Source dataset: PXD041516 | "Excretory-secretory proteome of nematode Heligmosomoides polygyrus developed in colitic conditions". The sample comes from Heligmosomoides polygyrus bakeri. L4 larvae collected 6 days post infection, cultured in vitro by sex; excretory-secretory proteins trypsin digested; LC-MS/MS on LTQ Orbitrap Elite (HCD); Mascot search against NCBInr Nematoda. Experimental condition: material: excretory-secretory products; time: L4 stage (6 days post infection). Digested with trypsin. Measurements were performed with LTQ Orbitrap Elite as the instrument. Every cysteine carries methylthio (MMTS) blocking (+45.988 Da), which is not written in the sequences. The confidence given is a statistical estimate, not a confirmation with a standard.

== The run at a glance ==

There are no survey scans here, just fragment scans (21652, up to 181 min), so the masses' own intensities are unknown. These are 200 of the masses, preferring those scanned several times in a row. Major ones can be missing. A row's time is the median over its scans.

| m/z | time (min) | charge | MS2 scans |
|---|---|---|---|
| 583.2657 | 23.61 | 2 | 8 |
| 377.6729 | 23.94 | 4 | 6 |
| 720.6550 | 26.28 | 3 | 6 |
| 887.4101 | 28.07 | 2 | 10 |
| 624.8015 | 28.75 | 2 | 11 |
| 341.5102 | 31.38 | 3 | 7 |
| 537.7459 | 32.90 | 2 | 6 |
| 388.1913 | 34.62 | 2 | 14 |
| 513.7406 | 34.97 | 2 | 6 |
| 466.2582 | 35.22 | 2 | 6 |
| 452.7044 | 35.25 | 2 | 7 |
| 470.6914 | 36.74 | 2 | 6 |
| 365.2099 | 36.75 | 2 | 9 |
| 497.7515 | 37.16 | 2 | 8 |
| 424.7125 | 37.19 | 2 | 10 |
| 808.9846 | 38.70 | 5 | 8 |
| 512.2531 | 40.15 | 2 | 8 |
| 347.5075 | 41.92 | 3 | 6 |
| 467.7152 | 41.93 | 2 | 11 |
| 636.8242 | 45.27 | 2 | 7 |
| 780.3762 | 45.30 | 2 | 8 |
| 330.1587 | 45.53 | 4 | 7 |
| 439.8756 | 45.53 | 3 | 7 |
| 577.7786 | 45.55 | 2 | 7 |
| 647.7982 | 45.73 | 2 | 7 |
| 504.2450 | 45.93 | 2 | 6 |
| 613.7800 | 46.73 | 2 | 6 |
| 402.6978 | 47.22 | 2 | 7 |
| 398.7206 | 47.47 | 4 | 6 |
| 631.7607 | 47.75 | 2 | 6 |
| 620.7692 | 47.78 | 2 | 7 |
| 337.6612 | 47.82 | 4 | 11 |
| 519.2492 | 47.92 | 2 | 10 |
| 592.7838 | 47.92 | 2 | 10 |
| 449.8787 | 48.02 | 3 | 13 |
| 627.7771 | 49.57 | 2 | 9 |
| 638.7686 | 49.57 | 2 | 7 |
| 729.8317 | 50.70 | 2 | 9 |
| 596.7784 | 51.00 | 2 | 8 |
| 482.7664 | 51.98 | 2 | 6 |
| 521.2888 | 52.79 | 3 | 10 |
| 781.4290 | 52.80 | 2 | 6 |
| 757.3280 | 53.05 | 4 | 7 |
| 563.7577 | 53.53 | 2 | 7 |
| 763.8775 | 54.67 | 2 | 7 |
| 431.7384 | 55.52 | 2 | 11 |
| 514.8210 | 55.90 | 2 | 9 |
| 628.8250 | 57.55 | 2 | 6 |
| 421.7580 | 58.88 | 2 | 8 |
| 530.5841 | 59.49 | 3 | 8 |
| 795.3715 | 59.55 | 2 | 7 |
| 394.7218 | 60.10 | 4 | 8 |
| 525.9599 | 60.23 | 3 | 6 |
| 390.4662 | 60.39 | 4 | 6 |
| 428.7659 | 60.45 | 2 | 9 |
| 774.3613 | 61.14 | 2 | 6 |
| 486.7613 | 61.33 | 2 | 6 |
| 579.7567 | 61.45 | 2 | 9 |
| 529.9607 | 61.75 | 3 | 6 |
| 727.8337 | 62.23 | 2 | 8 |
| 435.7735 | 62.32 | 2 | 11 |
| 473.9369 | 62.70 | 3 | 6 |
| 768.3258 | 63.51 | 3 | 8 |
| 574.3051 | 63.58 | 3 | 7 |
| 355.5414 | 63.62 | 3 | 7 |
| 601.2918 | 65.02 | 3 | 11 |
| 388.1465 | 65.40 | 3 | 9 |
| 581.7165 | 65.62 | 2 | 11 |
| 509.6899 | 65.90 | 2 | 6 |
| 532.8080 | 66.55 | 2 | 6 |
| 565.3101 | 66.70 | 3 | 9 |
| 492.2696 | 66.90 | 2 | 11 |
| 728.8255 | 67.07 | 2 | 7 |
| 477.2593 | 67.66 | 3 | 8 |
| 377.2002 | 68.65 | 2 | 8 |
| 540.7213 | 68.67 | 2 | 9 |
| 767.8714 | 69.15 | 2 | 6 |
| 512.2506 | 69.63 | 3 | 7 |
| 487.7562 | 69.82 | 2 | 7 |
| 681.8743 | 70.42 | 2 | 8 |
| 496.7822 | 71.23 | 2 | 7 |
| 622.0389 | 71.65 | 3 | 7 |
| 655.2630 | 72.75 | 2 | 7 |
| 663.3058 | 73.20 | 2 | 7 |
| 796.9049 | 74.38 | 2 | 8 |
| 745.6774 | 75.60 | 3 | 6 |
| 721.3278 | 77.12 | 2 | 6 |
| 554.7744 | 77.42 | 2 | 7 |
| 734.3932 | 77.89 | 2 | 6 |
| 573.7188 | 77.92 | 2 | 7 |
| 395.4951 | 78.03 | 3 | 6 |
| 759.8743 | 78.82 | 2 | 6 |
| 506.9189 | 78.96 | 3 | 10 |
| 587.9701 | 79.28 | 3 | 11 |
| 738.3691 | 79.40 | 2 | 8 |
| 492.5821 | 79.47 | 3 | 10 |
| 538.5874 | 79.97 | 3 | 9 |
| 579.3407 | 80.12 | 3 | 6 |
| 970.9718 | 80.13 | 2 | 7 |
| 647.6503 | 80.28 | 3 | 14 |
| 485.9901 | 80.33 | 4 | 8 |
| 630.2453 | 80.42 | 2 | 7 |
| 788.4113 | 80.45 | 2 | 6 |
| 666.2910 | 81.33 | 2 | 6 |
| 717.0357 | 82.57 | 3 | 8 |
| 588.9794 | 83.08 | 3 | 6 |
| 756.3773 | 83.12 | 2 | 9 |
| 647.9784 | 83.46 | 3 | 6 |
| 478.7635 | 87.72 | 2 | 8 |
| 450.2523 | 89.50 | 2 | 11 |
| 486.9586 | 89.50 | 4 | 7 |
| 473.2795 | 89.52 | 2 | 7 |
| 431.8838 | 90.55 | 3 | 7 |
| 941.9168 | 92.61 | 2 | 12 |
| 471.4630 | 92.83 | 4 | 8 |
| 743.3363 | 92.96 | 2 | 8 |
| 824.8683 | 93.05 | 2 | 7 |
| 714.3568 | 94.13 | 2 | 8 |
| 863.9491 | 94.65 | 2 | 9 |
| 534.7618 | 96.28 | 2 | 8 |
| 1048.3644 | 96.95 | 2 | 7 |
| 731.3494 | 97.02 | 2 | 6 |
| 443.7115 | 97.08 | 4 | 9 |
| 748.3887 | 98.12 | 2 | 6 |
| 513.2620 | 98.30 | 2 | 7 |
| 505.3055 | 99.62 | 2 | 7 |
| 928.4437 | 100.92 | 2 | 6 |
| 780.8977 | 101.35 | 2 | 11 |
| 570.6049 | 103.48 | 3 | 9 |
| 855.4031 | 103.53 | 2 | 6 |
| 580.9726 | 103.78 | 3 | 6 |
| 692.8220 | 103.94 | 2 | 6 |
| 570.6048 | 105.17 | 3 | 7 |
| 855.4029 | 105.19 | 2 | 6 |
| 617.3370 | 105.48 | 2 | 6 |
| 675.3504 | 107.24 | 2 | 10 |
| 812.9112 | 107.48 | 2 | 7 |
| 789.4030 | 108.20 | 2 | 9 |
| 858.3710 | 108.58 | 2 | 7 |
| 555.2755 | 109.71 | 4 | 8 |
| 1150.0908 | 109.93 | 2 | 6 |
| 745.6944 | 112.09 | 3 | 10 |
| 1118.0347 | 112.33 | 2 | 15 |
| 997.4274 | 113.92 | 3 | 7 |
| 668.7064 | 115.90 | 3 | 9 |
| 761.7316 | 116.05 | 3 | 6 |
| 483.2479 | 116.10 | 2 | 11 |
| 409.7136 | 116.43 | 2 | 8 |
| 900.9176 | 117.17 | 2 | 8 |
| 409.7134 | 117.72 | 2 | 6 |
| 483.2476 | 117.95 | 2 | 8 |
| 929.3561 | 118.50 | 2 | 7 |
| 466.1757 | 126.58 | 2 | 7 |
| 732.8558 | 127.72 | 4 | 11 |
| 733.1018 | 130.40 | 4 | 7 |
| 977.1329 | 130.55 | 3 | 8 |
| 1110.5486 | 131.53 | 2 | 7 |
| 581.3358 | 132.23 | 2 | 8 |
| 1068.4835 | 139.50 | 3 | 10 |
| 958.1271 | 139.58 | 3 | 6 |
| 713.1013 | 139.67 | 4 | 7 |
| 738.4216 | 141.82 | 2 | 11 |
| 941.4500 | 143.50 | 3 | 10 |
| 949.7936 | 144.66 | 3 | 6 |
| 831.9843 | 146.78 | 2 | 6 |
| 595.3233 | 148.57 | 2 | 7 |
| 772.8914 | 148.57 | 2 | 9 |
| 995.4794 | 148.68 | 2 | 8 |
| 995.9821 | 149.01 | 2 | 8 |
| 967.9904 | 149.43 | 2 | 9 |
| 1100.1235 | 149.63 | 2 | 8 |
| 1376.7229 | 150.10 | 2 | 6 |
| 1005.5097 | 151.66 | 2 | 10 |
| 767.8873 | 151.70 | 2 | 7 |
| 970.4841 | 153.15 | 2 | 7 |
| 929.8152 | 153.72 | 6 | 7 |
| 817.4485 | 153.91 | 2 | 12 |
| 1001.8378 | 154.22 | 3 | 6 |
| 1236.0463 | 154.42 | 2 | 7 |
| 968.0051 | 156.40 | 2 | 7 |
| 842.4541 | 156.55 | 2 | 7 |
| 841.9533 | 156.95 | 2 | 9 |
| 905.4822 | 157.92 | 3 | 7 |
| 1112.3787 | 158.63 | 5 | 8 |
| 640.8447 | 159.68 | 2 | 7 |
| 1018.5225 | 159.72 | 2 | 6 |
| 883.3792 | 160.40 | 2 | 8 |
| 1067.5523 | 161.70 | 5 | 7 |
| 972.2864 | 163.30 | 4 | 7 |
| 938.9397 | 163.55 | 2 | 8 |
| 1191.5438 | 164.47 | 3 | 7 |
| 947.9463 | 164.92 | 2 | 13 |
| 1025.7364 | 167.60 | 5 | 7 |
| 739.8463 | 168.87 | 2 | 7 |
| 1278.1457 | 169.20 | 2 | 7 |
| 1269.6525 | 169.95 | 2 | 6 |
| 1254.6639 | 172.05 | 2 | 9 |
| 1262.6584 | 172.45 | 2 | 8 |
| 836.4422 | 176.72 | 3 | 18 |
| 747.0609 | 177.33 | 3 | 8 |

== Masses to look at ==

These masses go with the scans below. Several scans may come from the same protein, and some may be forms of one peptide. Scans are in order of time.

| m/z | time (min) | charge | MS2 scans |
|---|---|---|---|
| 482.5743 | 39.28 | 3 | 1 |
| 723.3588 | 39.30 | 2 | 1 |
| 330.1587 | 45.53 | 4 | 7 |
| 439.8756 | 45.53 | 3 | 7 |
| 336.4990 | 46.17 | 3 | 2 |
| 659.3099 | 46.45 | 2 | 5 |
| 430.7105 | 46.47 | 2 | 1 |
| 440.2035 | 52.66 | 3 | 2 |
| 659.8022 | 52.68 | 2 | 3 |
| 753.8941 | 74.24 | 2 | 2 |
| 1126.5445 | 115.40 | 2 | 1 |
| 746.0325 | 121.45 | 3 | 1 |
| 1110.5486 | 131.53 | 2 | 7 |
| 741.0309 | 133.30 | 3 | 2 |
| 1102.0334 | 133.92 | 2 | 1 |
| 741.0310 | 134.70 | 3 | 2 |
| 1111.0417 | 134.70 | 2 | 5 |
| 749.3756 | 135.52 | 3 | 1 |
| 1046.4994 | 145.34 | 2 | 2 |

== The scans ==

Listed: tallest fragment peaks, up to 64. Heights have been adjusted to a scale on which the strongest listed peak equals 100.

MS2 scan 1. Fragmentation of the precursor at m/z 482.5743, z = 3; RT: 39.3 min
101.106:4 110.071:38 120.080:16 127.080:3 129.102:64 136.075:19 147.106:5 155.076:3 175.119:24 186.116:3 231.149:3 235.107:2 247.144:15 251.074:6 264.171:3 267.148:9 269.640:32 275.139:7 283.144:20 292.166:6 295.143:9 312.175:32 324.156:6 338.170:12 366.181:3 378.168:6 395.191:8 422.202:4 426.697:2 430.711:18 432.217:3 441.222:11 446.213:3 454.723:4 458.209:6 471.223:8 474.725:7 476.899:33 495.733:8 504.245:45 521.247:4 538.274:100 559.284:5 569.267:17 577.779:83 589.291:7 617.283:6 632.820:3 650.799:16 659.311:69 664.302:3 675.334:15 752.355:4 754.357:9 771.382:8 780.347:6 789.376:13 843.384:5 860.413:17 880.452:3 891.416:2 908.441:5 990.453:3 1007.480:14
Identified fragments: 538.274 = y4, 577.779 = y9++, 659.311 = y10++, 504.245 = y8++, 110.071 = imm. H, 476.899 = p-NH3+++, 312.175 = y2, 269.640 = y4++, 175.119 = y1, 136.075 = imm. Y, 430.711 = y7++, 860.413 = y7, 120.080 = imm. F, 650.799 = y10-NH3++, 675.334 = y5, 1007.480 = y8, 789.376 = y6, 338.170 = y5++, 441.222 = y3, 267.148 = int. FF-CO, 754.357 = b6-NH3, 295.143 = int. FF, 495.733 = y8-NH3++, 771.382 = b6, 395.191 = y6++, 275.139 = b2-NH3, 292.166 = b2, 458.209 = int. YFF, 843.384 = y7-NH3, 908.441 = b7, 454.723 = b7++, 101.106 = a1, 521.247 = y4-NH3, 264.171 = a2, 446.213 = b7-NH3++, 366.181 = int. FFA, 990.453 = y8-NH3, 880.452 = a7, 891.416 = b7-NH3
Peptide: KYFFANHPEHR (confidence 99%)

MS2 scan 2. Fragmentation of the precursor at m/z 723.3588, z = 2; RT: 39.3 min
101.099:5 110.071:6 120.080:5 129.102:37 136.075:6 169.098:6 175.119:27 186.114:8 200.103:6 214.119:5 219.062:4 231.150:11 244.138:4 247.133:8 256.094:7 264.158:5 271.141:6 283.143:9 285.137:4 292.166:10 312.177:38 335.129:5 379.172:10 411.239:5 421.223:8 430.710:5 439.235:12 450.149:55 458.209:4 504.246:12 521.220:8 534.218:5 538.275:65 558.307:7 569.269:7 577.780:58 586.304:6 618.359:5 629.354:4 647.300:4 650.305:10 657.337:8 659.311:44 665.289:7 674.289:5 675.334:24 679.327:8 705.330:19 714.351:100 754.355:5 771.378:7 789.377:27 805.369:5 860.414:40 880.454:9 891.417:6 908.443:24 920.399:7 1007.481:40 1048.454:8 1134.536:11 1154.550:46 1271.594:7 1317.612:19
The same neutral mass as scan 1, at another charge and at about the same time. Recurring here: scan 1's y5, y6, y7, y7++, y8, y8++, y9++ and y10++.
Identified fragments: 714.351 = p-H2O++, 538.275 = y4, 577.780 = y9++, 1154.550 = y9, 659.311 = y10++, 860.414 = y7, 1007.481 = y8, 312.177 = y2, 789.377 = y6, 175.119 = y1, 675.334 = y5, 908.443 = b7, 1317.612 = y10, 439.235 = b3, 504.246 = y8++, 1134.536 = b9, 650.305 = y10-H2O++, 292.166 = b2, 657.337 = b5, 421.223 = b3-H2O, 1271.594 = b10, 558.307 = a4, 771.378 = b6, 891.417 = b7-NH3, 110.071 = imm. H, 586.304 = b4, 136.075 = imm. Y, 411.239 = a3, 754.355 = b6-NH3, 430.710 = y7++, 120.080 = imm. F, 458.209 = int. YFF
Peptide: KYFFANHPEHR (confidence 99%)

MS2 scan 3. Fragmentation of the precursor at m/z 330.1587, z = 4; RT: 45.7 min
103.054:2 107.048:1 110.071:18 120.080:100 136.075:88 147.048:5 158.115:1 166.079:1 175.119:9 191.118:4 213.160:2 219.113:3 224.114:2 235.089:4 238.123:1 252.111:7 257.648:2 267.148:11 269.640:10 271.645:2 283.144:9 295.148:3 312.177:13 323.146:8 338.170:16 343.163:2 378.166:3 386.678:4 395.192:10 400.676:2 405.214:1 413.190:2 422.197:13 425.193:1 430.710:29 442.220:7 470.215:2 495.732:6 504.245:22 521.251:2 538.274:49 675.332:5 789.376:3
Against scan 1, the neutral mass is about 128.10 Da lighter. The peaks in common include scan 1's y4, y4++, y5, y5++, y6, y6++, y7++ and y8++.
Identified fragments: 120.080 = imm. F, 136.075 = imm. Y, 538.274 = y4, 430.710 = y7++, 504.245 = y8++, 110.071 = imm. H, 338.170 = y5++, 422.197 = y7-NH3++, 312.177 = y2, 395.192 = y6++, 269.640 = y4++, 283.144 = a2, 175.119 = y1, 323.146 = int. ANH, 252.111 = int. NH, 495.732 = y8-NH3++, 675.332 = y5, 191.118 = int. FA-CO, 386.678 = y6-NH3++, 295.148 = y2-NH3, 219.113 = int. FA, 789.376 = y6, 521.251 = y4-NH3, 224.114 = int. NH-CO, 470.215 = int. FANH
Peptide: YFFANHPEHR (confidence 99%)

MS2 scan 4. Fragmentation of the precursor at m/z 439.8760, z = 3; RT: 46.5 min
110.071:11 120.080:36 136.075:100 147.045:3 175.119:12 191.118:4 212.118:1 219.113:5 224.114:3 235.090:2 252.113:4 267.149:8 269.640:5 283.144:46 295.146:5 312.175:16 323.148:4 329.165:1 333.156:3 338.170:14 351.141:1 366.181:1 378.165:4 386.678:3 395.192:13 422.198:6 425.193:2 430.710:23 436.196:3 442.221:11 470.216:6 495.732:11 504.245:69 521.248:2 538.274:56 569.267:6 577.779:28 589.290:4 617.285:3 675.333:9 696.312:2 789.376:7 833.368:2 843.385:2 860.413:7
The same neutral mass as scan 3, in a different charge state. The peaks in common include that scan's y4, y4++, y5, y5++, y6, y6++, y7++ and y8++.
Identified fragments: 136.075 = imm. Y, 504.245 = y8++, 538.274 = y4, 283.144 = a2, 120.080 = imm. F, 577.779 = y9++, 430.710 = y7++, 312.175 = y2, 338.170 = y5++, 395.192 = y6++, 175.119 = y1, 495.732 = y8-NH3++, 110.071 = imm. H, 675.333 = y5, 267.149 = int. FF-CO, 860.413 = y7, 789.376 = y6, 422.198 = y7-NH3++, 470.216 = int. FANH, 569.267 = y9-NH3++, 269.640 = y4++, 295.146 = int. FF, 219.113 = int. FA, 191.118 = int. FA-CO, 323.148 = int. ANH, 386.678 = y6-NH3++, 333.156 = int. FAN, 521.248 = y4-NH3, 843.385 = y7-NH3, 366.181 = int. FFA, 329.165 = y5-H2O++
Peptide: YFFANHPEHR (confidence 99%)

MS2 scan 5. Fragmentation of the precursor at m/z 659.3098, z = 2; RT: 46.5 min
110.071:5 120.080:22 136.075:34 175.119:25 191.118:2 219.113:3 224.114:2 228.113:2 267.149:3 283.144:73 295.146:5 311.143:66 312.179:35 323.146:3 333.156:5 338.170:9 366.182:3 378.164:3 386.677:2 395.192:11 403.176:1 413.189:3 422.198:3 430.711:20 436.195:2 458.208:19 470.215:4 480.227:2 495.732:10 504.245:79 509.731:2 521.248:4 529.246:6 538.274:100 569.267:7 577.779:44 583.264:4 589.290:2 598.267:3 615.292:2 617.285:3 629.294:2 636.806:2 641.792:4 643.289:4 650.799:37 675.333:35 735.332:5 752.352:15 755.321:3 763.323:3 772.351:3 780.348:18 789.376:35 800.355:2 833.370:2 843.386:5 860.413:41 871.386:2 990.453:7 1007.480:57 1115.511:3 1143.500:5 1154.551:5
The same neutral mass as scan 3, in a different charge state. Shared peaks include that scan's y2, y4, y5, y5++, y6, y6++, y7++ and y8++.
Identified fragments: 538.274 = y4, 504.245 = y8++, 283.144 = a2, 311.143 = b2, 1007.480 = y8, 577.779 = y9++, 860.413 = y7, 650.799 = p-NH3++, 312.179 = y2, 789.376 = y6, 675.333 = y5, 136.075 = imm. Y, 175.119 = y1, 120.080 = imm. F, 430.711 = y7++, 458.208 = b3, 780.348 = b6, 752.352 = a6, 395.192 = y6++, 495.732 = y8-NH3++, 338.170 = y5++, 569.267 = y9-NH3++, 990.453 = y8-NH3, 529.246 = b4, 110.071 = imm. H, 1154.551 = y9, 1143.500 = b9, 333.156 = int. FAN, 295.146 = int. FF, 843.386 = y7-NH3, 643.289 = b5, 470.215 = int. FANH, 521.248 = y4-NH3, 772.351 = y6-NH3, 219.113 = int. FA, 422.198 = y7-NH3++, 366.182 = int. FFA, 267.149 = int. FF-CO, 763.323 = b6-NH3, 323.146 = int. ANH, 1115.511 = a9, 386.677 = y6-NH3++, 191.118 = int. FA-CO, 480.227 = int. FFAN, 615.292 = a5
Peptide: YFFANHPEHR (confidence 99%)

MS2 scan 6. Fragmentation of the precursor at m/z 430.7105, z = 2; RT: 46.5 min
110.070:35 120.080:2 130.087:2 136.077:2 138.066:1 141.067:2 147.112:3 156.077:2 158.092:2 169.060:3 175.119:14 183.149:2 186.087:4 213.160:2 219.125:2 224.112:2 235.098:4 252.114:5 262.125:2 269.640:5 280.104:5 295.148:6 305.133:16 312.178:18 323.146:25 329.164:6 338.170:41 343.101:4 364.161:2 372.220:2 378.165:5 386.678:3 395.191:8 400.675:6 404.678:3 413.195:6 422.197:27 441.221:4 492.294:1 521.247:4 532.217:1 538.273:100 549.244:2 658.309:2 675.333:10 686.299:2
Compared with scan 5, the neutral mass is about 457.20 Da lighter. Shared peaks include that scan's y1, y2, y4, y5, y5++ and y6++. Shifted by that mass: that scan's b5 to 186.087 (b2 here), b6 to 323.146 (b3 here), b9 to 686.299 (b6 here).
Identified fragments: 538.273 = y4, 338.170 = y5++, 110.070 = imm. H, 422.197 = p-NH3++, 323.146 = b3, 312.178 = y2, 305.133 = b3-H2O, 175.119 = y1, 675.333 = y5, 395.191 = y6++, 295.148 = a3, 329.164 = y5-H2O++, 269.640 = y4++, 521.247 = y4-NH3, 441.221 = y3, 186.087 = b2, 386.678 = y6-NH3++, 169.060 = b2-NH3, 549.244 = b5, 658.309 = y5-NH3, 364.161 = int. HPE, 158.092 = a2, 686.299 = b6, 532.217 = b5-NH3
Peptide: ANHPEHR (confidence 99%)

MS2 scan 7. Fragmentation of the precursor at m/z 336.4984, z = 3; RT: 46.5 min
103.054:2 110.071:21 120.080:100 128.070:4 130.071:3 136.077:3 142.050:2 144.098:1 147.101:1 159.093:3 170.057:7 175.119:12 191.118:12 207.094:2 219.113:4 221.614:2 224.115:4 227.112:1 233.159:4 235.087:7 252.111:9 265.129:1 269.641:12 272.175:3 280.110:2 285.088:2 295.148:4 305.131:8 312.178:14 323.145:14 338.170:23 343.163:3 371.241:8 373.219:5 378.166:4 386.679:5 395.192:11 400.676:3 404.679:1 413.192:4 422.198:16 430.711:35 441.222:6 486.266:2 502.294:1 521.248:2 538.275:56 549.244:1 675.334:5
Relative to scan 6, the neutral mass is about 147.07 Da heavier. Recurring here: scan 6's y1, y2, y3, y4, y4++, y5, y5++ and y6++.
Identified fragments: 120.080 = imm. F, 538.275 = y4, 430.711 = y7++, 338.170 = y5++, 110.071 = imm. H, 422.198 = y7-NH3++, 312.178 = y2, 323.145 = int. ANH, 269.641 = y4++, 175.119 = y1, 191.118 = a2, 395.192 = y6++, 252.111 = int. NH, 441.222 = y3, 386.679 = y6-NH3++, 675.334 = y5, 219.113 = b2, 224.115 = int. NH-CO, 521.248 = y4-NH3
Peptide: FANHPEHR (confidence 99%)

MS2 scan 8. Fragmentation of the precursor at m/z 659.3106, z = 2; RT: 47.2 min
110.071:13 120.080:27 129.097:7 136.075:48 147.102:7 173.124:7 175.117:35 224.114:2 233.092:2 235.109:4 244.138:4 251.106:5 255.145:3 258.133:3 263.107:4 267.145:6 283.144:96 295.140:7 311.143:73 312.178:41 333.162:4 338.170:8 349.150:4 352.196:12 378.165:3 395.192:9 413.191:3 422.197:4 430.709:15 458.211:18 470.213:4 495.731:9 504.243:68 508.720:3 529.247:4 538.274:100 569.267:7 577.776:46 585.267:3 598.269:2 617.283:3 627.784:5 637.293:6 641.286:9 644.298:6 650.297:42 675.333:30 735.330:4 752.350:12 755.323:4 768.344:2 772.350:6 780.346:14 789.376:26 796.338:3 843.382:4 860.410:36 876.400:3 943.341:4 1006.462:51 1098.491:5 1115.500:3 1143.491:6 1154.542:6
Same neutral mass as scan 4, at another charge. The peaks in common include that scan's y5, y5++, y6, y6++, y7, y7++, y8++ and y9++.
Identified fragments: 538.274 = y4, 283.144 = a2, 311.143 = b2, 504.243 = y8++, 136.075 = imm. Y, 577.776 = y9++, 650.297 = p-H2O++, 312.178 = y2, 860.410 = y7, 175.117 = y1, 675.333 = y5, 120.080 = imm. F, 789.376 = y6, 458.211 = b3, 430.709 = y7++, 780.346 = b6, 110.071 = imm. H, 752.350 = a6, 495.731 = y8-NH3++, 395.192 = y6++, 338.170 = y5++, 569.267 = y9-NH3++, 1143.491 = b9, 772.350 = y6-NH3, 1154.542 = y9, 529.247 = b4, 843.382 = y7-NH3, 470.213 = int. FANH, 422.197 = y7-NH3++, 1115.500 = a9
Peptide: YFFANHPEHR (confidence 99%)

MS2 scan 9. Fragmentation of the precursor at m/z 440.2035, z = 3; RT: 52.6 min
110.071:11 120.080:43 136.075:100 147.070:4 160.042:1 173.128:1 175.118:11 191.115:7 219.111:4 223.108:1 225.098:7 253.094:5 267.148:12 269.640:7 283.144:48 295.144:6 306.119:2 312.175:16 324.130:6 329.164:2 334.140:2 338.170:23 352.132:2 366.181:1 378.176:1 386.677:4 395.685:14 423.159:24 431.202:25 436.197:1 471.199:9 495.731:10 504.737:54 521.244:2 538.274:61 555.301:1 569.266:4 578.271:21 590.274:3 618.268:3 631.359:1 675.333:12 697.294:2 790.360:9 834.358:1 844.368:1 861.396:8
Compared with scan 8, the neutral mass is about 0.98 Da heavier. Shared peaks include scan 8's y1, y2, y4, y5 and y5++. Shifted by that mass, divided by the ion's charge: that scan's y6 to 790.360, y6++ to 395.685, y7 to 861.396, y7++ to 431.202, y8++ to 504.737.
Identified fragments: 136.075 = imm. Y, 538.274 = y4, 504.737 = y8++, 283.144 = a2, 120.080 = imm. F, 431.202 = y7++, 338.170 = y5++, 578.271 = y9++, 312.175 = y2, 395.685 = y6++, 675.333 = y5, 267.148 = int. FF-CO, 175.118 = y1, 110.071 = imm. H, 495.731 = y8-H2O++, 790.360 = y6, 471.199 = int. FAN[Deamidated]H, 861.396 = y7, 269.640 = y4++, 225.098 = int. N[Deamidated]H-CO, 324.130 = int. AN[Deamidated]H, 295.144 = int. FF, 253.094 = int. N[Deamidated]H, 386.677 = y6-H2O++, 569.266 = y9-H2O++, 521.244 = y4-NH3, 329.164 = y5-H2O++, 334.140 = int. FAN[Deamidated], 844.368 = y7-NH3, 366.181 = int. FFA
Peptide: YFFAN[Deamidated]HPEHR (confidence 99%)

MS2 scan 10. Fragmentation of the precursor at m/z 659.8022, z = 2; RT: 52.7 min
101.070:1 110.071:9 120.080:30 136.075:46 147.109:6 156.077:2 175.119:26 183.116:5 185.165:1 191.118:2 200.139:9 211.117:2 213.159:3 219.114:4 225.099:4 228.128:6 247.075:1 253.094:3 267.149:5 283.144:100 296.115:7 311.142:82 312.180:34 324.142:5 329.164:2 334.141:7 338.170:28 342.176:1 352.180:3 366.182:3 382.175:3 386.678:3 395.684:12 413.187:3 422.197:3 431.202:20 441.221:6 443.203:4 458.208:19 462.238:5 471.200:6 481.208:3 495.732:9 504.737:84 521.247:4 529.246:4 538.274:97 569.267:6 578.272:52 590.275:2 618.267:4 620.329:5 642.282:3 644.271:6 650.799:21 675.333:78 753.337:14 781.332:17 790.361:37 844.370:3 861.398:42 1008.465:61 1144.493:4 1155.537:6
Same neutral mass as scan 9, at another charge and at about the same time. The peaks in common include scan 9's y5, y5++, y6, y6++, y7, y7++, y8++ and y9++.
Identified fragments: 283.144 = a2, 538.274 = y4, 504.737 = y8++, 311.142 = b2, 675.333 = y5, 1008.465 = y8, 578.272 = y9++, 136.075 = imm. Y, 861.398 = y7, 790.361 = y6, 312.180 = y2, 120.080 = imm. F, 338.170 = y5++, 175.119 = y1, 650.799 = p-H2O++, 431.202 = y7++, 458.208 = b3, 781.332 = b6, 753.337 = a6, 395.684 = y6++, 495.732 = y8-H2O++, 110.071 = imm. H, 334.141 = int. FAN[Deamidated], 644.271 = b5, 471.200 = int. FAN[Deamidated]H, 1155.537 = y9, 569.267 = y9-H2O++, 441.221 = y3, 529.246 = b4, 521.247 = y4-NH3, 219.114 = int. FA, 225.099 = int. N[Deamidated]H-CO, 1144.493 = b9, 422.197 = y7-H2O++, 366.182 = int. FFA, 844.370 = y7-NH3, 253.094 = int. N[Deamidated]H, 481.208 = int. FFAN[Deamidated], 386.678 = y6-H2O++, 191.118 = int. FA-CO, 329.164 = y5-H2O++
Peptide: YFFAN[Deamidated]HPEHR (confidence 99%)

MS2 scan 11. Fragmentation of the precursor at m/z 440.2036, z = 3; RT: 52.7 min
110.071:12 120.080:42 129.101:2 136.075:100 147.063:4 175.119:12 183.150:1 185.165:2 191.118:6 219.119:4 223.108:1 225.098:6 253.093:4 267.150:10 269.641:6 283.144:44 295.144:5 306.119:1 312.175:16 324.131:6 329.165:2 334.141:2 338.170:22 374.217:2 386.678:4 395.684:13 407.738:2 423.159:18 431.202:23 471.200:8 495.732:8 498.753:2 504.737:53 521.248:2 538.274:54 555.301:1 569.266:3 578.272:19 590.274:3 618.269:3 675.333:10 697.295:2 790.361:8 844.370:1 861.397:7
Same precursor as scan 9 and at about the same time. Shared peaks include that scan's y5, y5++, y6, y6++, y7, y7++, y8++ and y9++.
Identified fragments: 136.075 = imm. Y, 538.274 = y4, 504.737 = y8++, 283.144 = a2, 120.080 = imm. F, 431.202 = y7++, 338.170 = y5++, 578.272 = y9++, 312.175 = y2, 395.684 = y6++, 175.119 = y1, 110.071 = imm. H, 675.333 = y5, 267.150 = int. FF-CO, 495.732 = y8-H2O++, 790.361 = y6, 471.200 = int. FAN[Deamidated]H, 861.397 = y7, 269.641 = y4++, 225.098 = int. N[Deamidated]H-CO, 324.131 = int. AN[Deamidated]H, 295.144 = int. FF, 386.678 = y6-H2O++, 253.093 = int. N[Deamidated]H, 569.266 = y9-H2O++, 521.248 = y4-NH3, 329.165 = y5-H2O++, 334.141 = int. FAN[Deamidated], 844.370 = y7-NH3
Peptide: YFFAN[Deamidated]HPEHR (confidence 99%)

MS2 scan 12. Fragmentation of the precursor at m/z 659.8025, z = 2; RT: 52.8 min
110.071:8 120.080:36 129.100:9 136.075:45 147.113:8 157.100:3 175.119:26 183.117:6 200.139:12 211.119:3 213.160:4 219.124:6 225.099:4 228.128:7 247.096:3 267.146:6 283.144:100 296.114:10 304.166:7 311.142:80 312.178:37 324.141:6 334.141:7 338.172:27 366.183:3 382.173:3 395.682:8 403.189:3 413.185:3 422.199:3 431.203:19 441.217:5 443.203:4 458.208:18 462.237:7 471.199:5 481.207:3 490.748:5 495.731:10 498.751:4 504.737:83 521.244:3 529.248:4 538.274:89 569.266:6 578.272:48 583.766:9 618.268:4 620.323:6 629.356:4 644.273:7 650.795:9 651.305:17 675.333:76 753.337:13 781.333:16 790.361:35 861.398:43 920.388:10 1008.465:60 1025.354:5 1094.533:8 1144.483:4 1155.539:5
The same precursor as scan 10 and at about the same time. The peaks in common include scan 10's y6, y6++, y7, y7++, y8, y8++, y9 and y9++.
Identified fragments: 283.144 = a2, 538.274 = y4, 504.737 = y8++, 311.142 = b2, 675.333 = y5, 1008.465 = y8, 578.272 = y9++, 136.075 = imm. Y, 861.398 = y7, 312.178 = y2, 120.080 = imm. F, 790.361 = y6, 338.172 = y5++, 175.119 = y1, 431.203 = y7++, 458.208 = b3, 781.333 = b6, 753.337 = a6, 495.731 = y8-H2O++, 650.795 = p-H2O++, 110.071 = imm. H, 395.682 = y6++, 334.141 = int. FAN[Deamidated], 644.273 = b5, 569.266 = y9-H2O++, 471.199 = int. FAN[Deamidated]H, 1155.539 = y9, 441.217 = y3, 1144.483 = b9, 529.248 = b4, 366.183 = int. FFA, 521.244 = y4-NH3, 481.207 = int. FFAN[Deamidated], 422.199 = y7-H2O++
Peptide: YFFAN[Deamidated]HPEHR (confidence 99%)

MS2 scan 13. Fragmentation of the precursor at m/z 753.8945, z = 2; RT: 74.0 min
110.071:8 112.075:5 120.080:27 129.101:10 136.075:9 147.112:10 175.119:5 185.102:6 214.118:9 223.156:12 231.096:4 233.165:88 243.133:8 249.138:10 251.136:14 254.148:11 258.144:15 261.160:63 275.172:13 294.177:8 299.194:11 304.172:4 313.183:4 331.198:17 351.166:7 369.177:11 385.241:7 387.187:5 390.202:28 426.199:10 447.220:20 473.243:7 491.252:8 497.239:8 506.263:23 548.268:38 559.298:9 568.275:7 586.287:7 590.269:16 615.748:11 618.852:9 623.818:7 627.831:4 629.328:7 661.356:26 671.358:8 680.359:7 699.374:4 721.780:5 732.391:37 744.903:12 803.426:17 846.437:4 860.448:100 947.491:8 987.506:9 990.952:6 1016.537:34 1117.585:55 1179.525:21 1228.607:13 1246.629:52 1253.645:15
Identified fragments: 860.448 = y9, 233.165 = a2, 261.160 = b2, 1117.585 = b11, 1246.629 = y12, 548.268 = y5, 732.391 = y7, 1016.537 = y10, 390.202 = b3, 120.080 = imm. F, 661.356 = y6, 447.220 = y4, 803.426 = y8, 258.144 = y2-NH3, 275.172 = y2, 1228.607 = y12-H2O, 369.177 = int. ETK[Formyl]-H2O, 147.112 = y1, 129.101 = y1-H2O, 214.118 = int. K[Formyl]G, 559.298 = b11++, 243.133 = int. LE, 491.252 = b4, 671.358 = y13-H2O++, 623.818 = y12++, 629.328 = b5-H2O, 473.243 = b4-H2O, 680.359 = y13++, 387.187 = int. ETK[Formyl], 846.437 = b8, 231.096 = int. ET
Peptide: FLETK[Formyl]GAALTGDQK (confidence 90%)

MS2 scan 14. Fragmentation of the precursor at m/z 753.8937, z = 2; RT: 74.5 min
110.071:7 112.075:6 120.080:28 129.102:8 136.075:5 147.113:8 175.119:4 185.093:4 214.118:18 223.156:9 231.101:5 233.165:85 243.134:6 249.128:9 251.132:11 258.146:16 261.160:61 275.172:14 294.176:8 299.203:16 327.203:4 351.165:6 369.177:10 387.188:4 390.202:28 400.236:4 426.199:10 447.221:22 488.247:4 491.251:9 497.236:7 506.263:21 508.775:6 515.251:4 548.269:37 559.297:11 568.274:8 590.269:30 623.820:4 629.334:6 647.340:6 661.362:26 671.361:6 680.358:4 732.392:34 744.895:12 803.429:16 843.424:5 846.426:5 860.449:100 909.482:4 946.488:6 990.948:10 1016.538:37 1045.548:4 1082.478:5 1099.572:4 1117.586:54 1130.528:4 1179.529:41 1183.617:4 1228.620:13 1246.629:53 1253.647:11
Same precursor as scan 13 and at about the same time. Recurring here: scan 13's y5, y7, y8, y9, y10, y12, y12++ and y13++.
Identified fragments: 860.449 = y9, 233.165 = a2, 261.160 = b2, 1117.586 = b11, 1246.629 = y12, 1016.538 = y10, 548.269 = y5, 732.392 = y7, 390.202 = b3, 120.080 = imm. F, 447.221 = y4, 214.118 = int. K[Formyl]G, 258.146 = y2-NH3, 803.429 = y8, 275.172 = y2, 1228.620 = y12-H2O, 744.895 = p-H2O++, 559.297 = b11++, 369.177 = int. ETK[Formyl]-H2O, 491.251 = b4, 147.113 = y1, 129.102 = y1-H2O, 629.334 = b5-H2O, 243.134 = int. LE, 647.340 = b5, 508.775 = y10++, 671.361 = y13-H2O++, 846.426 = b8, 843.424 = y9-NH3, 623.820 = y12++, 1099.572 = b11-H2O, 680.358 = y13++, 387.188 = int. ETK[Formyl]
Peptide: FLETK[Formyl]GAALTGDQK (confidence 90%)

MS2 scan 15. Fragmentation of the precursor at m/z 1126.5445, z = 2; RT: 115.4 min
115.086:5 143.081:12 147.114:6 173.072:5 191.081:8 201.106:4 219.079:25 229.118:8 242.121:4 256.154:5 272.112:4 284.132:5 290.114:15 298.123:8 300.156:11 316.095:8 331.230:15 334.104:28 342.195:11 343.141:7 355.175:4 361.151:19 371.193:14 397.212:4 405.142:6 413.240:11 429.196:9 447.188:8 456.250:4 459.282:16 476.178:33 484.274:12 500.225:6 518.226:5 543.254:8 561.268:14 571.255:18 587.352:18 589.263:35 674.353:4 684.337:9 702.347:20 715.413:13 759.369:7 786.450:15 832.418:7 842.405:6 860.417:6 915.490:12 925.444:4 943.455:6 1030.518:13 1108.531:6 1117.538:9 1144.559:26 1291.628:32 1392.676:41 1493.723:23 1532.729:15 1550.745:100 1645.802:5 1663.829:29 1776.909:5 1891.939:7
Identified fragments: 1550.745 = y14, 1392.676 = y12, 589.263 = b5, 476.178 = b4, 1291.628 = y11, 1663.829 = y15, 334.104 = int. W[Dioxidation]D, 1144.559 = y10, 1493.723 = y13, 702.347 = b6, 361.151 = b3, 571.255 = b5-H2O, 587.352 = y5, 290.114 = int. AW[Dioxidation], 1532.729 = y14-H2O, 786.450 = y7, 561.268 = a5, 715.413 = y6, 1030.518 = y9, 915.490 = y8, 143.081 = b2, 684.337 = b6-H2O, 1117.538 = p-H2O++, 447.188 = int. W[Dioxidation]DL, 229.118 = int. DL, 759.369 = b7, 1891.939 = y17, 343.141 = b3-H2O, 832.418 = y15++, 1108.531 = b10, 147.114 = y1, 405.142 = int. AW[Dioxidation]D, 860.417 = b8, 842.405 = b8-H2O, 943.455 = b9-H2O, 518.226 = int. AW[Dioxidation]DL, 1776.909 = y16, 115.086 = a2, 674.353 = a6
Peptide: AAW[Dioxidation]DLLGTTFNDEAQQQLAK (confidence 90%)

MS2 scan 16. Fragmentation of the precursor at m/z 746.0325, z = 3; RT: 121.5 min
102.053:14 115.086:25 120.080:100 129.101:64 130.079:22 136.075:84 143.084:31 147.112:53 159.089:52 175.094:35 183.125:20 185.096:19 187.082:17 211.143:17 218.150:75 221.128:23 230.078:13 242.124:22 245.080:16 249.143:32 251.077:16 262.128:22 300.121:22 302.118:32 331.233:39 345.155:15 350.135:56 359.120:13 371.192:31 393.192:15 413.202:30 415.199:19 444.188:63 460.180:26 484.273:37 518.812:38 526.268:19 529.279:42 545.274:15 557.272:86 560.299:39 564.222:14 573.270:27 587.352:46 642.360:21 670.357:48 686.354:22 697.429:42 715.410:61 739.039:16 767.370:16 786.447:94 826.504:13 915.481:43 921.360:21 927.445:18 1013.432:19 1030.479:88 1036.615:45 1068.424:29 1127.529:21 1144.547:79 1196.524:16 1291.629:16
Against scan 15, this peptide measures about 16.00 Da lighter. The peaks in common include that scan's b2, y1, y5, y6, y7, y8, y10 and y11. Shifted by that mass: that scan's b3 to 345.155, b4 to 460.180, b5 to 573.270, b6 to 686.354.
Identified fragments: 120.080 = imm. F, 786.447 = y7, 1144.547 = y10, 218.150 = y2, 129.101 = y1-H2O, 715.410 = y6, 147.112 = y1, 159.089 = imm. W, 587.352 = y5, 915.481 = y8, 331.233 = y3, 143.084 = b2, 573.270 = b5, 460.180 = b4, 115.086 = a2, 686.354 = b6, 1127.529 = y10-NH3, 927.445 = b9-H2O, 1291.629 = y11, 767.370 = y14-NH3++, 345.155 = b3, 545.274 = a5, 359.120 = int. NDE
Peptide: AAW[Oxidation]DLLGTTFNDEAQQQLAK (confidence 80%) or something else (confidence 20%)

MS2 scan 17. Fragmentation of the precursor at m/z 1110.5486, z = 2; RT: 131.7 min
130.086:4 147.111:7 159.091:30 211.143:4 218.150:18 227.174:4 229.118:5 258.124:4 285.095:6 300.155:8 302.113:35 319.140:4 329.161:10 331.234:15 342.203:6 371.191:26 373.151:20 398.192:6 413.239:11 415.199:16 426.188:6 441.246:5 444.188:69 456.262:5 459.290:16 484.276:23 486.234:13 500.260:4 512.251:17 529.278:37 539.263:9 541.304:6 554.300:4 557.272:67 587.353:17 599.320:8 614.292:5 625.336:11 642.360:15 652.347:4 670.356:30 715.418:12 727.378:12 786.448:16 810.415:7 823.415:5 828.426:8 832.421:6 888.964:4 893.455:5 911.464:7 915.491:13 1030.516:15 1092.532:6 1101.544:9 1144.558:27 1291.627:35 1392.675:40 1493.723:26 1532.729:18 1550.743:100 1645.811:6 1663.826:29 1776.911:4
Relative to scan 15, the neutral mass is about 31.99 Da lighter. Recurring here: that scan's y10, y11, y12, y13, y14, y15, y15++ and y16. Shifted by that mass: scan 15's b3 to 329.161, b4 to 444.188, b5 to 557.272, b6 to 670.356, b7 to 727.378.
Identified fragments: 1550.743 = y14, 444.188 = b4, 557.272 = b5, 1392.675 = y12, 529.278 = a5, 302.113 = int. WD, 1291.627 = y11, 159.091 = imm. W, 670.356 = b6, 1663.826 = y15, 1144.558 = y10, 1493.723 = y13, 373.151 = int. AWD, 218.150 = y2, 1532.729 = y14-H2O, 587.353 = y5, 786.448 = y7, 415.199 = int. WDL, 459.290 = y4, 331.234 = y3, 642.360 = a6, 1030.516 = y9, 915.491 = y8, 486.234 = int. AWDL, 727.378 = b7, 329.161 = b3, 539.263 = b5-H2O, 1101.544 = p-H2O++, 828.426 = b8, 911.464 = b9-H2O, 147.111 = y1, 810.415 = b8-H2O, 832.421 = y15++, 1645.811 = y15-H2O, 342.203 = int. DLL, 441.246 = int. QQLA, 229.118 = int. DL, 823.415 = y15-H2O++, 258.124 = int. AW, 1776.911 = y16, 652.347 = b6-H2O, 130.086 = y1-NH3, 888.964 = y16++, 227.174 = int. LL
Peptide: AAWDLLGTTFNDEAQQQLAK (confidence 99%)

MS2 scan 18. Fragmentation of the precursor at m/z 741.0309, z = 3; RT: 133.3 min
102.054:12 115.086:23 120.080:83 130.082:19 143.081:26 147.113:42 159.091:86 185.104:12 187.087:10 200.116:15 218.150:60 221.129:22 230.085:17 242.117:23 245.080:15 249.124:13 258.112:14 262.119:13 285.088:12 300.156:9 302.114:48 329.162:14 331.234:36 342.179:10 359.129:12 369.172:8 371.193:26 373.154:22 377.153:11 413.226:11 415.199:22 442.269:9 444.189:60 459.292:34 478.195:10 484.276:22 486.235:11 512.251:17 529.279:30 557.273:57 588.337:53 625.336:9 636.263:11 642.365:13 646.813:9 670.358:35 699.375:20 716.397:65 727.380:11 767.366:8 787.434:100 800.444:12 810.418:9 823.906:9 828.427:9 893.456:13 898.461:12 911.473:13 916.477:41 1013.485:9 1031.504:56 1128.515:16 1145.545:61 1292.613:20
Compared with scan 17, this peptide measures about 0.99 Da heavier. Shared peaks include scan 17's b5, b6, b7, b8, y1, y2, y3 and y4. Moved by the same mass: scan 17's y5 to 588.337, y7 to 787.434, y8 to 916.477, y9 to 1031.504, y10 to 1145.545.
Identified fragments: 787.434 = y7, 159.091 = imm. W, 120.080 = imm. F, 716.397 = y6, 1145.545 = y10, 444.189 = b4, 218.150 = y2, 557.273 = b5, 1031.504 = y9, 588.337 = y5, 302.114 = int. WD, 147.113 = y1, 916.477 = y8, 331.234 = y3, 670.358 = b6, 459.292 = y4, 529.279 = a5, 371.193 = int. Q[Deamidated]QL, 143.081 = b2, 115.086 = a2, 221.129 = int. TF-CO, 373.154 = int. AWD, 415.199 = int. WDL, 1292.613 = y11, 699.375 = y6-NH3, 1128.515 = y10-NH3, 245.080 = int. DE, 329.162 = b3, 642.365 = a6, 262.119 = int. FN, 249.124 = int. TF, 911.473 = b9-H2O, 898.461 = y8-H2O, 102.054 = imm. E, 727.380 = b7, 486.235 = int. AWDL, 478.195 = int. TFND, 1013.485 = y9-H2O, 442.269 = y4-NH3, 828.427 = b8, 823.906 = y15-H2O++, 810.418 = b8-H2O, 646.813 = y11++, 767.366 = y14-H2O++
Peptide: AAWDLLGTTFNDEAQQ[Deamidated]QLAK (confidence 95%)

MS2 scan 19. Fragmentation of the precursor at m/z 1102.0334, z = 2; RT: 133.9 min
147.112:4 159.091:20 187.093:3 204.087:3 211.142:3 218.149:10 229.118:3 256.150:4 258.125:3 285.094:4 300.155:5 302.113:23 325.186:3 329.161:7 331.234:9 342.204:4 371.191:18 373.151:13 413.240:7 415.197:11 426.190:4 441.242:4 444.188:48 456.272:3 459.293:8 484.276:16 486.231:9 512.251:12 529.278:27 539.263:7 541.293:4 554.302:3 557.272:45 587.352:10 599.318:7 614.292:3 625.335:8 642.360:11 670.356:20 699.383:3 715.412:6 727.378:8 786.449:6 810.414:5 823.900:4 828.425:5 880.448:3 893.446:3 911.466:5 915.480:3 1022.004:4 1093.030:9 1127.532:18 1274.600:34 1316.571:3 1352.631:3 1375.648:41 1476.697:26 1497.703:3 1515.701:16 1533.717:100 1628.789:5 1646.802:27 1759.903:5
Relative to scan 17, this peptide measures about 17.03 Da lighter. The peaks in common include that scan's b7, b8, y1, y2, y3, y4, y5 and y7. Shifted by that mass: that scan's y10 to 1127.532, y11 to 1274.600, y12 to 1375.648, y13 to 1476.697, y14 to 1533.717.
Identified fragments: 1533.717 = y14, 444.188 = b4, 557.272 = b5, 1375.648 = y12, 1274.600 = y11, 529.278 = a5, 1646.802 = y15, 1476.697 = y13, 302.113 = int. WD, 670.356 = b6, 159.091 = imm. W, 1127.532 = y10, 1515.701 = y14-H2O, 373.151 = int. AWD, 415.197 = int. WDL, 642.360 = a6, 587.352 = y5, 218.149 = y2, 1093.030 = p-H2O++, 486.231 = int. AWDL, 331.234 = y3, 459.293 = y4, 727.378 = b7, 539.263 = b5-H2O, 329.161 = b3, 786.449 = y7, 715.412 = y6, 1628.789 = y15-H2O, 810.414 = b8-H2O, 828.425 = b8, 911.466 = b9-H2O, 1022.004 = y18-H2O++, 147.112 = y1, 823.900 = y15++, 342.204 = int. DLL, 880.448 = y16++, 699.383 = a7, 258.125 = int. AW, 229.118 = int. DL
Peptide: AAWDLLGTTFN[Ammonia-loss]DEAQQQLAK (confidence 75%) or something else (confidence 25%)

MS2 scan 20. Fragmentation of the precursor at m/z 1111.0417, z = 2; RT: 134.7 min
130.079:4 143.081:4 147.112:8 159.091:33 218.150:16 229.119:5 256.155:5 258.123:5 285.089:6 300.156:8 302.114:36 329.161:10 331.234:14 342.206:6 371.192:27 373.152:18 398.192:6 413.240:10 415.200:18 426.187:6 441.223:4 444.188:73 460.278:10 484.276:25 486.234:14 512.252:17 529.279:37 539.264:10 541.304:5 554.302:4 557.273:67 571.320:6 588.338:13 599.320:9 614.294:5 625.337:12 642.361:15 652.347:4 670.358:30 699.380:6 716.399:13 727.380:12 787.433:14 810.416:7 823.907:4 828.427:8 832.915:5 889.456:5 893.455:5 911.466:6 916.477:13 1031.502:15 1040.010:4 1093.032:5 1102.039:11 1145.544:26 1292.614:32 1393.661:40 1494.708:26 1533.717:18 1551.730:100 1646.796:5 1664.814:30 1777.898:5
The same neutral mass as scan 18, at another charge. A modification may sit on another residue here, which would move the fragments between the two sites. The peaks in common include that scan's y3, y5, y6, y7, y8, y9, y10 and y11.
Identified fragments: 1551.730 = y14, 444.188 = b4, 557.273 = b5, 1393.661 = y12, 529.279 = a5, 302.114 = int. WD, 159.091 = imm. W, 1292.614 = y11, 670.358 = b6, 1664.814 = y15, 371.192 = int. QQ[Deamidated]L, 1494.708 = y13, 1145.544 = y10, 373.152 = int. AWD, 1533.717 = y14-H2O, 415.200 = int. WDL, 218.150 = y2, 642.361 = a6, 1031.502 = y9, 331.234 = y3, 486.234 = int. AWDL, 787.433 = y7, 588.338 = y5, 716.399 = y6, 916.477 = y8, 727.380 = b7, 1102.039 = p-H2O++, 329.161 = b3, 460.278 = y4, 539.264 = b5-H2O, 828.427 = b8, 147.112 = y1, 810.416 = b8-H2O, 911.466 = b9-H2O, 342.206 = int. DLL, 699.380 = a7, 229.119 = int. DL, 1777.898 = y16, 1646.796 = y15-H2O, 832.915 = y15++, 889.456 = y16++, 258.123 = int. AW, 823.907 = y15-H2O++, 1040.010 = y18++, 143.081 = b2, 652.347 = b6-H2O
Peptide: AAWDLLGTTFNDEAQQQ[Deamidated]LAK (confidence 98%)

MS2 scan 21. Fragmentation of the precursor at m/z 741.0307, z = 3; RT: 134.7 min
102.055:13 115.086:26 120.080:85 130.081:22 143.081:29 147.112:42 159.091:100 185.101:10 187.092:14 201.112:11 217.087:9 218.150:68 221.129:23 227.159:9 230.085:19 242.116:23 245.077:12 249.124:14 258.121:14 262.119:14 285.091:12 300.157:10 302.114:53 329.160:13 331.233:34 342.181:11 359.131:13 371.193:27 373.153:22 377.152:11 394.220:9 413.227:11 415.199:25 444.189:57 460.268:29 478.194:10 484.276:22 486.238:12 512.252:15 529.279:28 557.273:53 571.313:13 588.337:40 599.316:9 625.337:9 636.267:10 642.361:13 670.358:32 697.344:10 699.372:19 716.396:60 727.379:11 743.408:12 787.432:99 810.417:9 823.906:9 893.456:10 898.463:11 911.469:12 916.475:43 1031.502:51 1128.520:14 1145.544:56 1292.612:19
The same precursor as scan 18. A modification may sit on another residue here, which would move the fragments between the two sites. Shared peaks include scan 18's y3, y5, y6, y7, y8, y9, y10 and y11.
Identified fragments: 159.091 = imm. W, 787.432 = y7, 120.080 = imm. F, 218.150 = y2, 716.396 = y6, 444.189 = b4, 1145.544 = y10, 302.114 = int. WD, 557.273 = b5, 1031.502 = y9, 916.475 = y8, 147.112 = y1, 588.337 = y5, 331.233 = y3, 670.358 = b6, 143.081 = b2, 529.279 = a5, 371.193 = int. QQ[Deamidated]L, 115.086 = a2, 415.199 = int. WDL, 221.129 = int. TF-CO, 373.153 = int. AWD, 1292.612 = y11, 699.372 = y6-NH3, 1128.520 = y10-NH3, 262.119 = int. FN, 249.124 = int. TF, 571.313 = y5-NH3, 329.160 = b3, 642.361 = a6, 102.055 = imm. E, 245.077 = int. DE, 486.238 = int. AWDL, 911.469 = b9-H2O, 727.379 = b7, 898.463 = y8-H2O, 478.194 = int. TFND, 394.220 = y7++, 810.417 = b8-H2O, 823.906 = y15-H2O++
Peptide: AAWDLLGTTFNDEAQQQ[Deamidated]LAK (confidence 95%)

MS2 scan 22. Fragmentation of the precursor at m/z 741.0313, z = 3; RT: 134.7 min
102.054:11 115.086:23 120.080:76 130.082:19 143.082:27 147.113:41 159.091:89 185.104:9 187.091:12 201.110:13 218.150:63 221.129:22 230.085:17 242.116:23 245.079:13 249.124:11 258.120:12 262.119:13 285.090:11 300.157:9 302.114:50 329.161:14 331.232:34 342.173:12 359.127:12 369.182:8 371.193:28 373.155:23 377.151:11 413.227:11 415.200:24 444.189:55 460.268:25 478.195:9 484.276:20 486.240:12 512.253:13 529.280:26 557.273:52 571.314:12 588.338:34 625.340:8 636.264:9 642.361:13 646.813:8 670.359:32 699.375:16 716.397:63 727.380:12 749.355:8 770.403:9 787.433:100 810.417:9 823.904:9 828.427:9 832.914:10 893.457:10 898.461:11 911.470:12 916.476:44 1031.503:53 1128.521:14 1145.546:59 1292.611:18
The same precursor as scan 18. A modification may sit on another residue here, which would move the fragments between the two sites. The peaks in common include that scan's y5, y6, y7, y8, y9, y10, y11 and y11++.
Identified fragments: 787.433 = y7, 159.091 = imm. W, 120.080 = imm. F, 716.397 = y6, 218.150 = y2, 1145.546 = y10, 444.189 = b4, 1031.503 = y9, 557.273 = b5, 302.114 = int. WD, 916.476 = y8, 147.113 = y1, 331.232 = y3, 588.338 = y5, 670.359 = b6, 371.193 = int. QQ[Deamidated]L, 143.082 = b2, 529.280 = a5, 415.200 = int. WDL, 115.086 = a2, 373.155 = int. AWD, 221.129 = int. TF-CO, 1292.611 = y11, 699.375 = y6-NH3, 1128.521 = y10-NH3, 329.161 = b3, 245.079 = int. DE, 642.361 = a6, 262.119 = int. FN, 911.470 = b9-H2O, 571.314 = y5-NH3, 727.380 = b7, 249.124 = int. TF, 102.054 = imm. E, 898.461 = y8-H2O, 832.914 = y15++, 478.195 = int. TFND, 823.904 = y15-H2O++, 770.403 = y7-NH3, 828.427 = b8, 810.417 = b8-H2O, 646.813 = y11++
Peptide: AAWDLLGTTFNDEAQQQ[Deamidated]LAK (confidence 80%) or AAWDLLGTTFNDEAQQ[Deamidated]QLAK (confidence 15%)

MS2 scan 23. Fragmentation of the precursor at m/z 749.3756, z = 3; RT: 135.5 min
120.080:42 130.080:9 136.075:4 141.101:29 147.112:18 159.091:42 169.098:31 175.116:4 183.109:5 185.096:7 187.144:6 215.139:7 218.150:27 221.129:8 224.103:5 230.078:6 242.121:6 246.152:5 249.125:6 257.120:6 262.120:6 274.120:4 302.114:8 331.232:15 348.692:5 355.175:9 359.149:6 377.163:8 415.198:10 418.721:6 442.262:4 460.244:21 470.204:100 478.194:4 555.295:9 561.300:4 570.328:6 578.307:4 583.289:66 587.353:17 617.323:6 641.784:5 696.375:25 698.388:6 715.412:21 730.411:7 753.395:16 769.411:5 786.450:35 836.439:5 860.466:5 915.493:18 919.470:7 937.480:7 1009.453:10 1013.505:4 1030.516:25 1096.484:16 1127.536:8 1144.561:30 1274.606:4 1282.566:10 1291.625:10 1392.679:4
Against scan 17, this peptide measures about 26.02 Da heavier. Recurring here: scan 17's y3, y5, y7, y8, y9, y10, y11 and y12. Shifted by that mass: that scan's b3 to 355.175, b4 to 470.204, b5 to 583.289, b6 to 696.375, b7 to 753.395.
Identified fragments: 470.204 = b4, 583.289 = b5, 120.080 = imm. F, 159.091 = imm. W, 786.450 = y7, 169.098 = b2, 1144.561 = y10, 141.101 = a2, 218.150 = y2, 1030.516 = y9, 696.375 = b6, 715.412 = y6, 915.493 = y8, 147.112 = y1, 587.353 = y5, 753.395 = b7, 331.232 = y3, 1291.625 = y11, 415.198 = int. WDL, 555.295 = a5, 355.175 = b3, 302.114 = int. WD, 221.129 = int. TF-CO, 1127.536 = y10-NH3, 937.480 = b9-H2O, 698.388 = y6-NH3, 570.328 = y5-NH3, 230.078 = int. ND, 249.125 = int. TF, 262.120 = int. FN, 836.439 = b8-H2O, 1274.606 = y11-NH3, 1392.679 = y12, 478.194 = int. TFND, 274.120 = int. WD-CO
Peptide: [Delta:H(2)C(2)]-AAWDLLGTTFNDEAQQQLAK (confidence 90%)

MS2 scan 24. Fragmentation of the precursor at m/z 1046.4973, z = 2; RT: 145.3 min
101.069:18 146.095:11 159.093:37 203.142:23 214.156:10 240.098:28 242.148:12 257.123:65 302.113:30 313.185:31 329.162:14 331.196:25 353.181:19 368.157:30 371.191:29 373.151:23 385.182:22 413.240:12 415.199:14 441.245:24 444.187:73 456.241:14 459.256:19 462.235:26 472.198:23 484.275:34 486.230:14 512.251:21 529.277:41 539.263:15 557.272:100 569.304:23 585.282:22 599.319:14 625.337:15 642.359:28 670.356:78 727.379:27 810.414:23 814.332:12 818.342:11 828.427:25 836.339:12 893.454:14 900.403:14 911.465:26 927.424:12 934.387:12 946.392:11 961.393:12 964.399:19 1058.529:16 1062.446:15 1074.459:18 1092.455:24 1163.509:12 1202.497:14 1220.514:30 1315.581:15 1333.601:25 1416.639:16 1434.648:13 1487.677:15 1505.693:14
Compared with scan 17, this peptide measures about 128.10 Da lighter. Shared peaks include that scan's b3, b4, b5, b6, b7 and b8. Moved by the same mass: scan 17's y4 to 331.196 (y3 here), y5 to 459.256 (y4 here).
Identified fragments: 557.272 = b5, 670.356 = b6, 444.187 = b4, 529.277 = a5, 159.093 = imm. W, 313.185 = y3-H2O, 642.359 = a6, 727.379 = b7, 911.465 = b9-H2O, 331.196 = y3, 828.427 = b8, 441.245 = y4-H2O, 373.151 = int. AWD, 203.142 = y2, 810.414 = b8-H2O, 385.182 = int. QQQ, 459.256 = y4, 1058.529 = b10-H2O, 1416.639 = b13-H2O, 1487.677 = b14-H2O, 539.263 = b5-H2O, 329.162 = b3, 415.199 = int. WDL, 1505.693 = b14, 1434.648 = b13
Peptide: AAWDLLGTTFNDEAQQQLA (confidence 90%)

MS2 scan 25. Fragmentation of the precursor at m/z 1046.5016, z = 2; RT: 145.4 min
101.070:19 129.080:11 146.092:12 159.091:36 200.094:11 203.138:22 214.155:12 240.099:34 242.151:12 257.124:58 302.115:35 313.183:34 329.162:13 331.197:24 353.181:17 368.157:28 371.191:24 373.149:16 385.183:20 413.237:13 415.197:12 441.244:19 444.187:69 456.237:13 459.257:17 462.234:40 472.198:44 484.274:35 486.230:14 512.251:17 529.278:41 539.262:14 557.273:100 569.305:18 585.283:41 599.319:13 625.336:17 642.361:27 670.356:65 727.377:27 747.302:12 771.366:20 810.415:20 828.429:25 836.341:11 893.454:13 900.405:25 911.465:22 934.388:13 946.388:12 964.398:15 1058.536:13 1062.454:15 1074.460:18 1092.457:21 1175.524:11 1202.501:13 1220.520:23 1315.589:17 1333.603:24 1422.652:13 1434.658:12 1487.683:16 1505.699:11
The same precursor as scan 24 and at about the same time. Shared peaks include that scan's b6, b7, b8, b13, b14, y2, y3 and y4.
Identified fragments: 557.273 = b5, 444.187 = b4, 670.356 = b6, 529.278 = a5, 159.091 = imm. W, 642.361 = a6, 727.377 = b7, 828.429 = b8, 331.197 = y3, 911.465 = b9-H2O, 203.138 = y2, 810.415 = b8-H2O, 385.183 = int. QQQ, 101.070 = imm. Q, 441.244 = y4-H2O, 459.257 = y4, 373.149 = int. AWD, 1487.683 = b14-H2O, 539.262 = b5-H2O, 329.162 = b3, 1058.536 = b10-H2O, 1422.652 = y13, 1434.658 = b13, 415.197 = int. WDL, 1505.699 = b14
Peptide: AAWDLLGTTFNDEAQQQLA (confidence 99%)

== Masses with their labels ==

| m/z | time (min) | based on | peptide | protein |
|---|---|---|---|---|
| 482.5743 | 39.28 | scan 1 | KYFFANHPEHR | GLOBIN domain-containing protein (A0A183GH14) |
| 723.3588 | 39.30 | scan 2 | KYFFANHPEHR | GLOBIN domain-containing protein (A0A183GH14) |
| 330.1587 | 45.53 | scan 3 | YFFANHPEHR | GLOBIN domain-containing protein (A0A183GH14) |
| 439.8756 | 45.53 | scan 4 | YFFANHPEHR | GLOBIN domain-containing protein (A0A183GH14) |
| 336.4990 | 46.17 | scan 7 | FANHPEHR | GLOBIN domain-containing protein (A0A183GH14) |
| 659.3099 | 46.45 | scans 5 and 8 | YFFANHPEHR | GLOBIN domain-containing protein (A0A183GH14) |
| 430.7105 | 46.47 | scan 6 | ANHPEHR | GLOBIN domain-containing protein (A0A183GH14) |
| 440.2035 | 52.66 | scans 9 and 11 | YFFAN[Deamidated]HPEHR | GLOBIN domain-containing protein (A0A183GH14) |
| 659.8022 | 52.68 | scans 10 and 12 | YFFAN[Deamidated]HPEHR | GLOBIN domain-containing protein (A0A183GH14) |
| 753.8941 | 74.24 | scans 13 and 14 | FLETK[Formyl]GAALTGDQK | GLOBIN domain-containing protein (A0A183GH14) |
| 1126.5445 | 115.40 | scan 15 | AAW[Dioxidation]DLLGTTFNDEAQQQLAK | GLOBIN domain-containing protein (A0A183GH14) |
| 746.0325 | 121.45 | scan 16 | AAW[Oxidation]DLLGTTFNDEAQQQLAK (uncertain) | GLOBIN domain-containing protein (A0A183GH14), if the peptide is right |
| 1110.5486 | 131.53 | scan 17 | AAWDLLGTTFNDEAQQQLAK | GLOBIN domain-containing protein (A0A183GH14) |
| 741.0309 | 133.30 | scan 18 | AAWDLLGTTFNDEAQQ[Deamidated]QLAK | GLOBIN domain-containing protein (A0A183GH14) |
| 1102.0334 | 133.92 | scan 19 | AAWDLLGTTFN[Ammonia-loss]DEAQQQLAK (uncertain) | GLOBIN domain-containing protein (A0A183GH14), if the peptide is right |
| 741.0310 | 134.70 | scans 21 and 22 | AAWDLLGTTFNDEAQQQ[Deamidated]LAK | GLOBIN domain-containing protein (A0A183GH14) |
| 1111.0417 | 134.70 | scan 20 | AAWDLLGTTFNDEAQQQ[Deamidated]LAK | GLOBIN domain-containing protein (A0A183GH14) |
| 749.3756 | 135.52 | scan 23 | [Delta:H(2)C(2)]-AAWDLLGTTFNDEAQQQLAK | GLOBIN domain-containing protein (A0A183GH14) |
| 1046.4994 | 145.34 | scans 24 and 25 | AAWDLLGTTFNDEAQQQLA | GLOBIN domain-containing protein (A0A183GH14) |

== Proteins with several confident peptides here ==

- Scans 1, 2, 3, 4, 5, 6, 7, 8, 9, 10, 11, 12, 13, 14, 15, 17, 18, 20, 21, 22, 23, 24 and 25: 7 peptides of GLOBIN domain-containing protein (HPBE_LOCUS21819, A0A183GH14). These scans cover residues 55-65 and 140-173 of its 179 residues. Scans 16 and 19 may belong here too.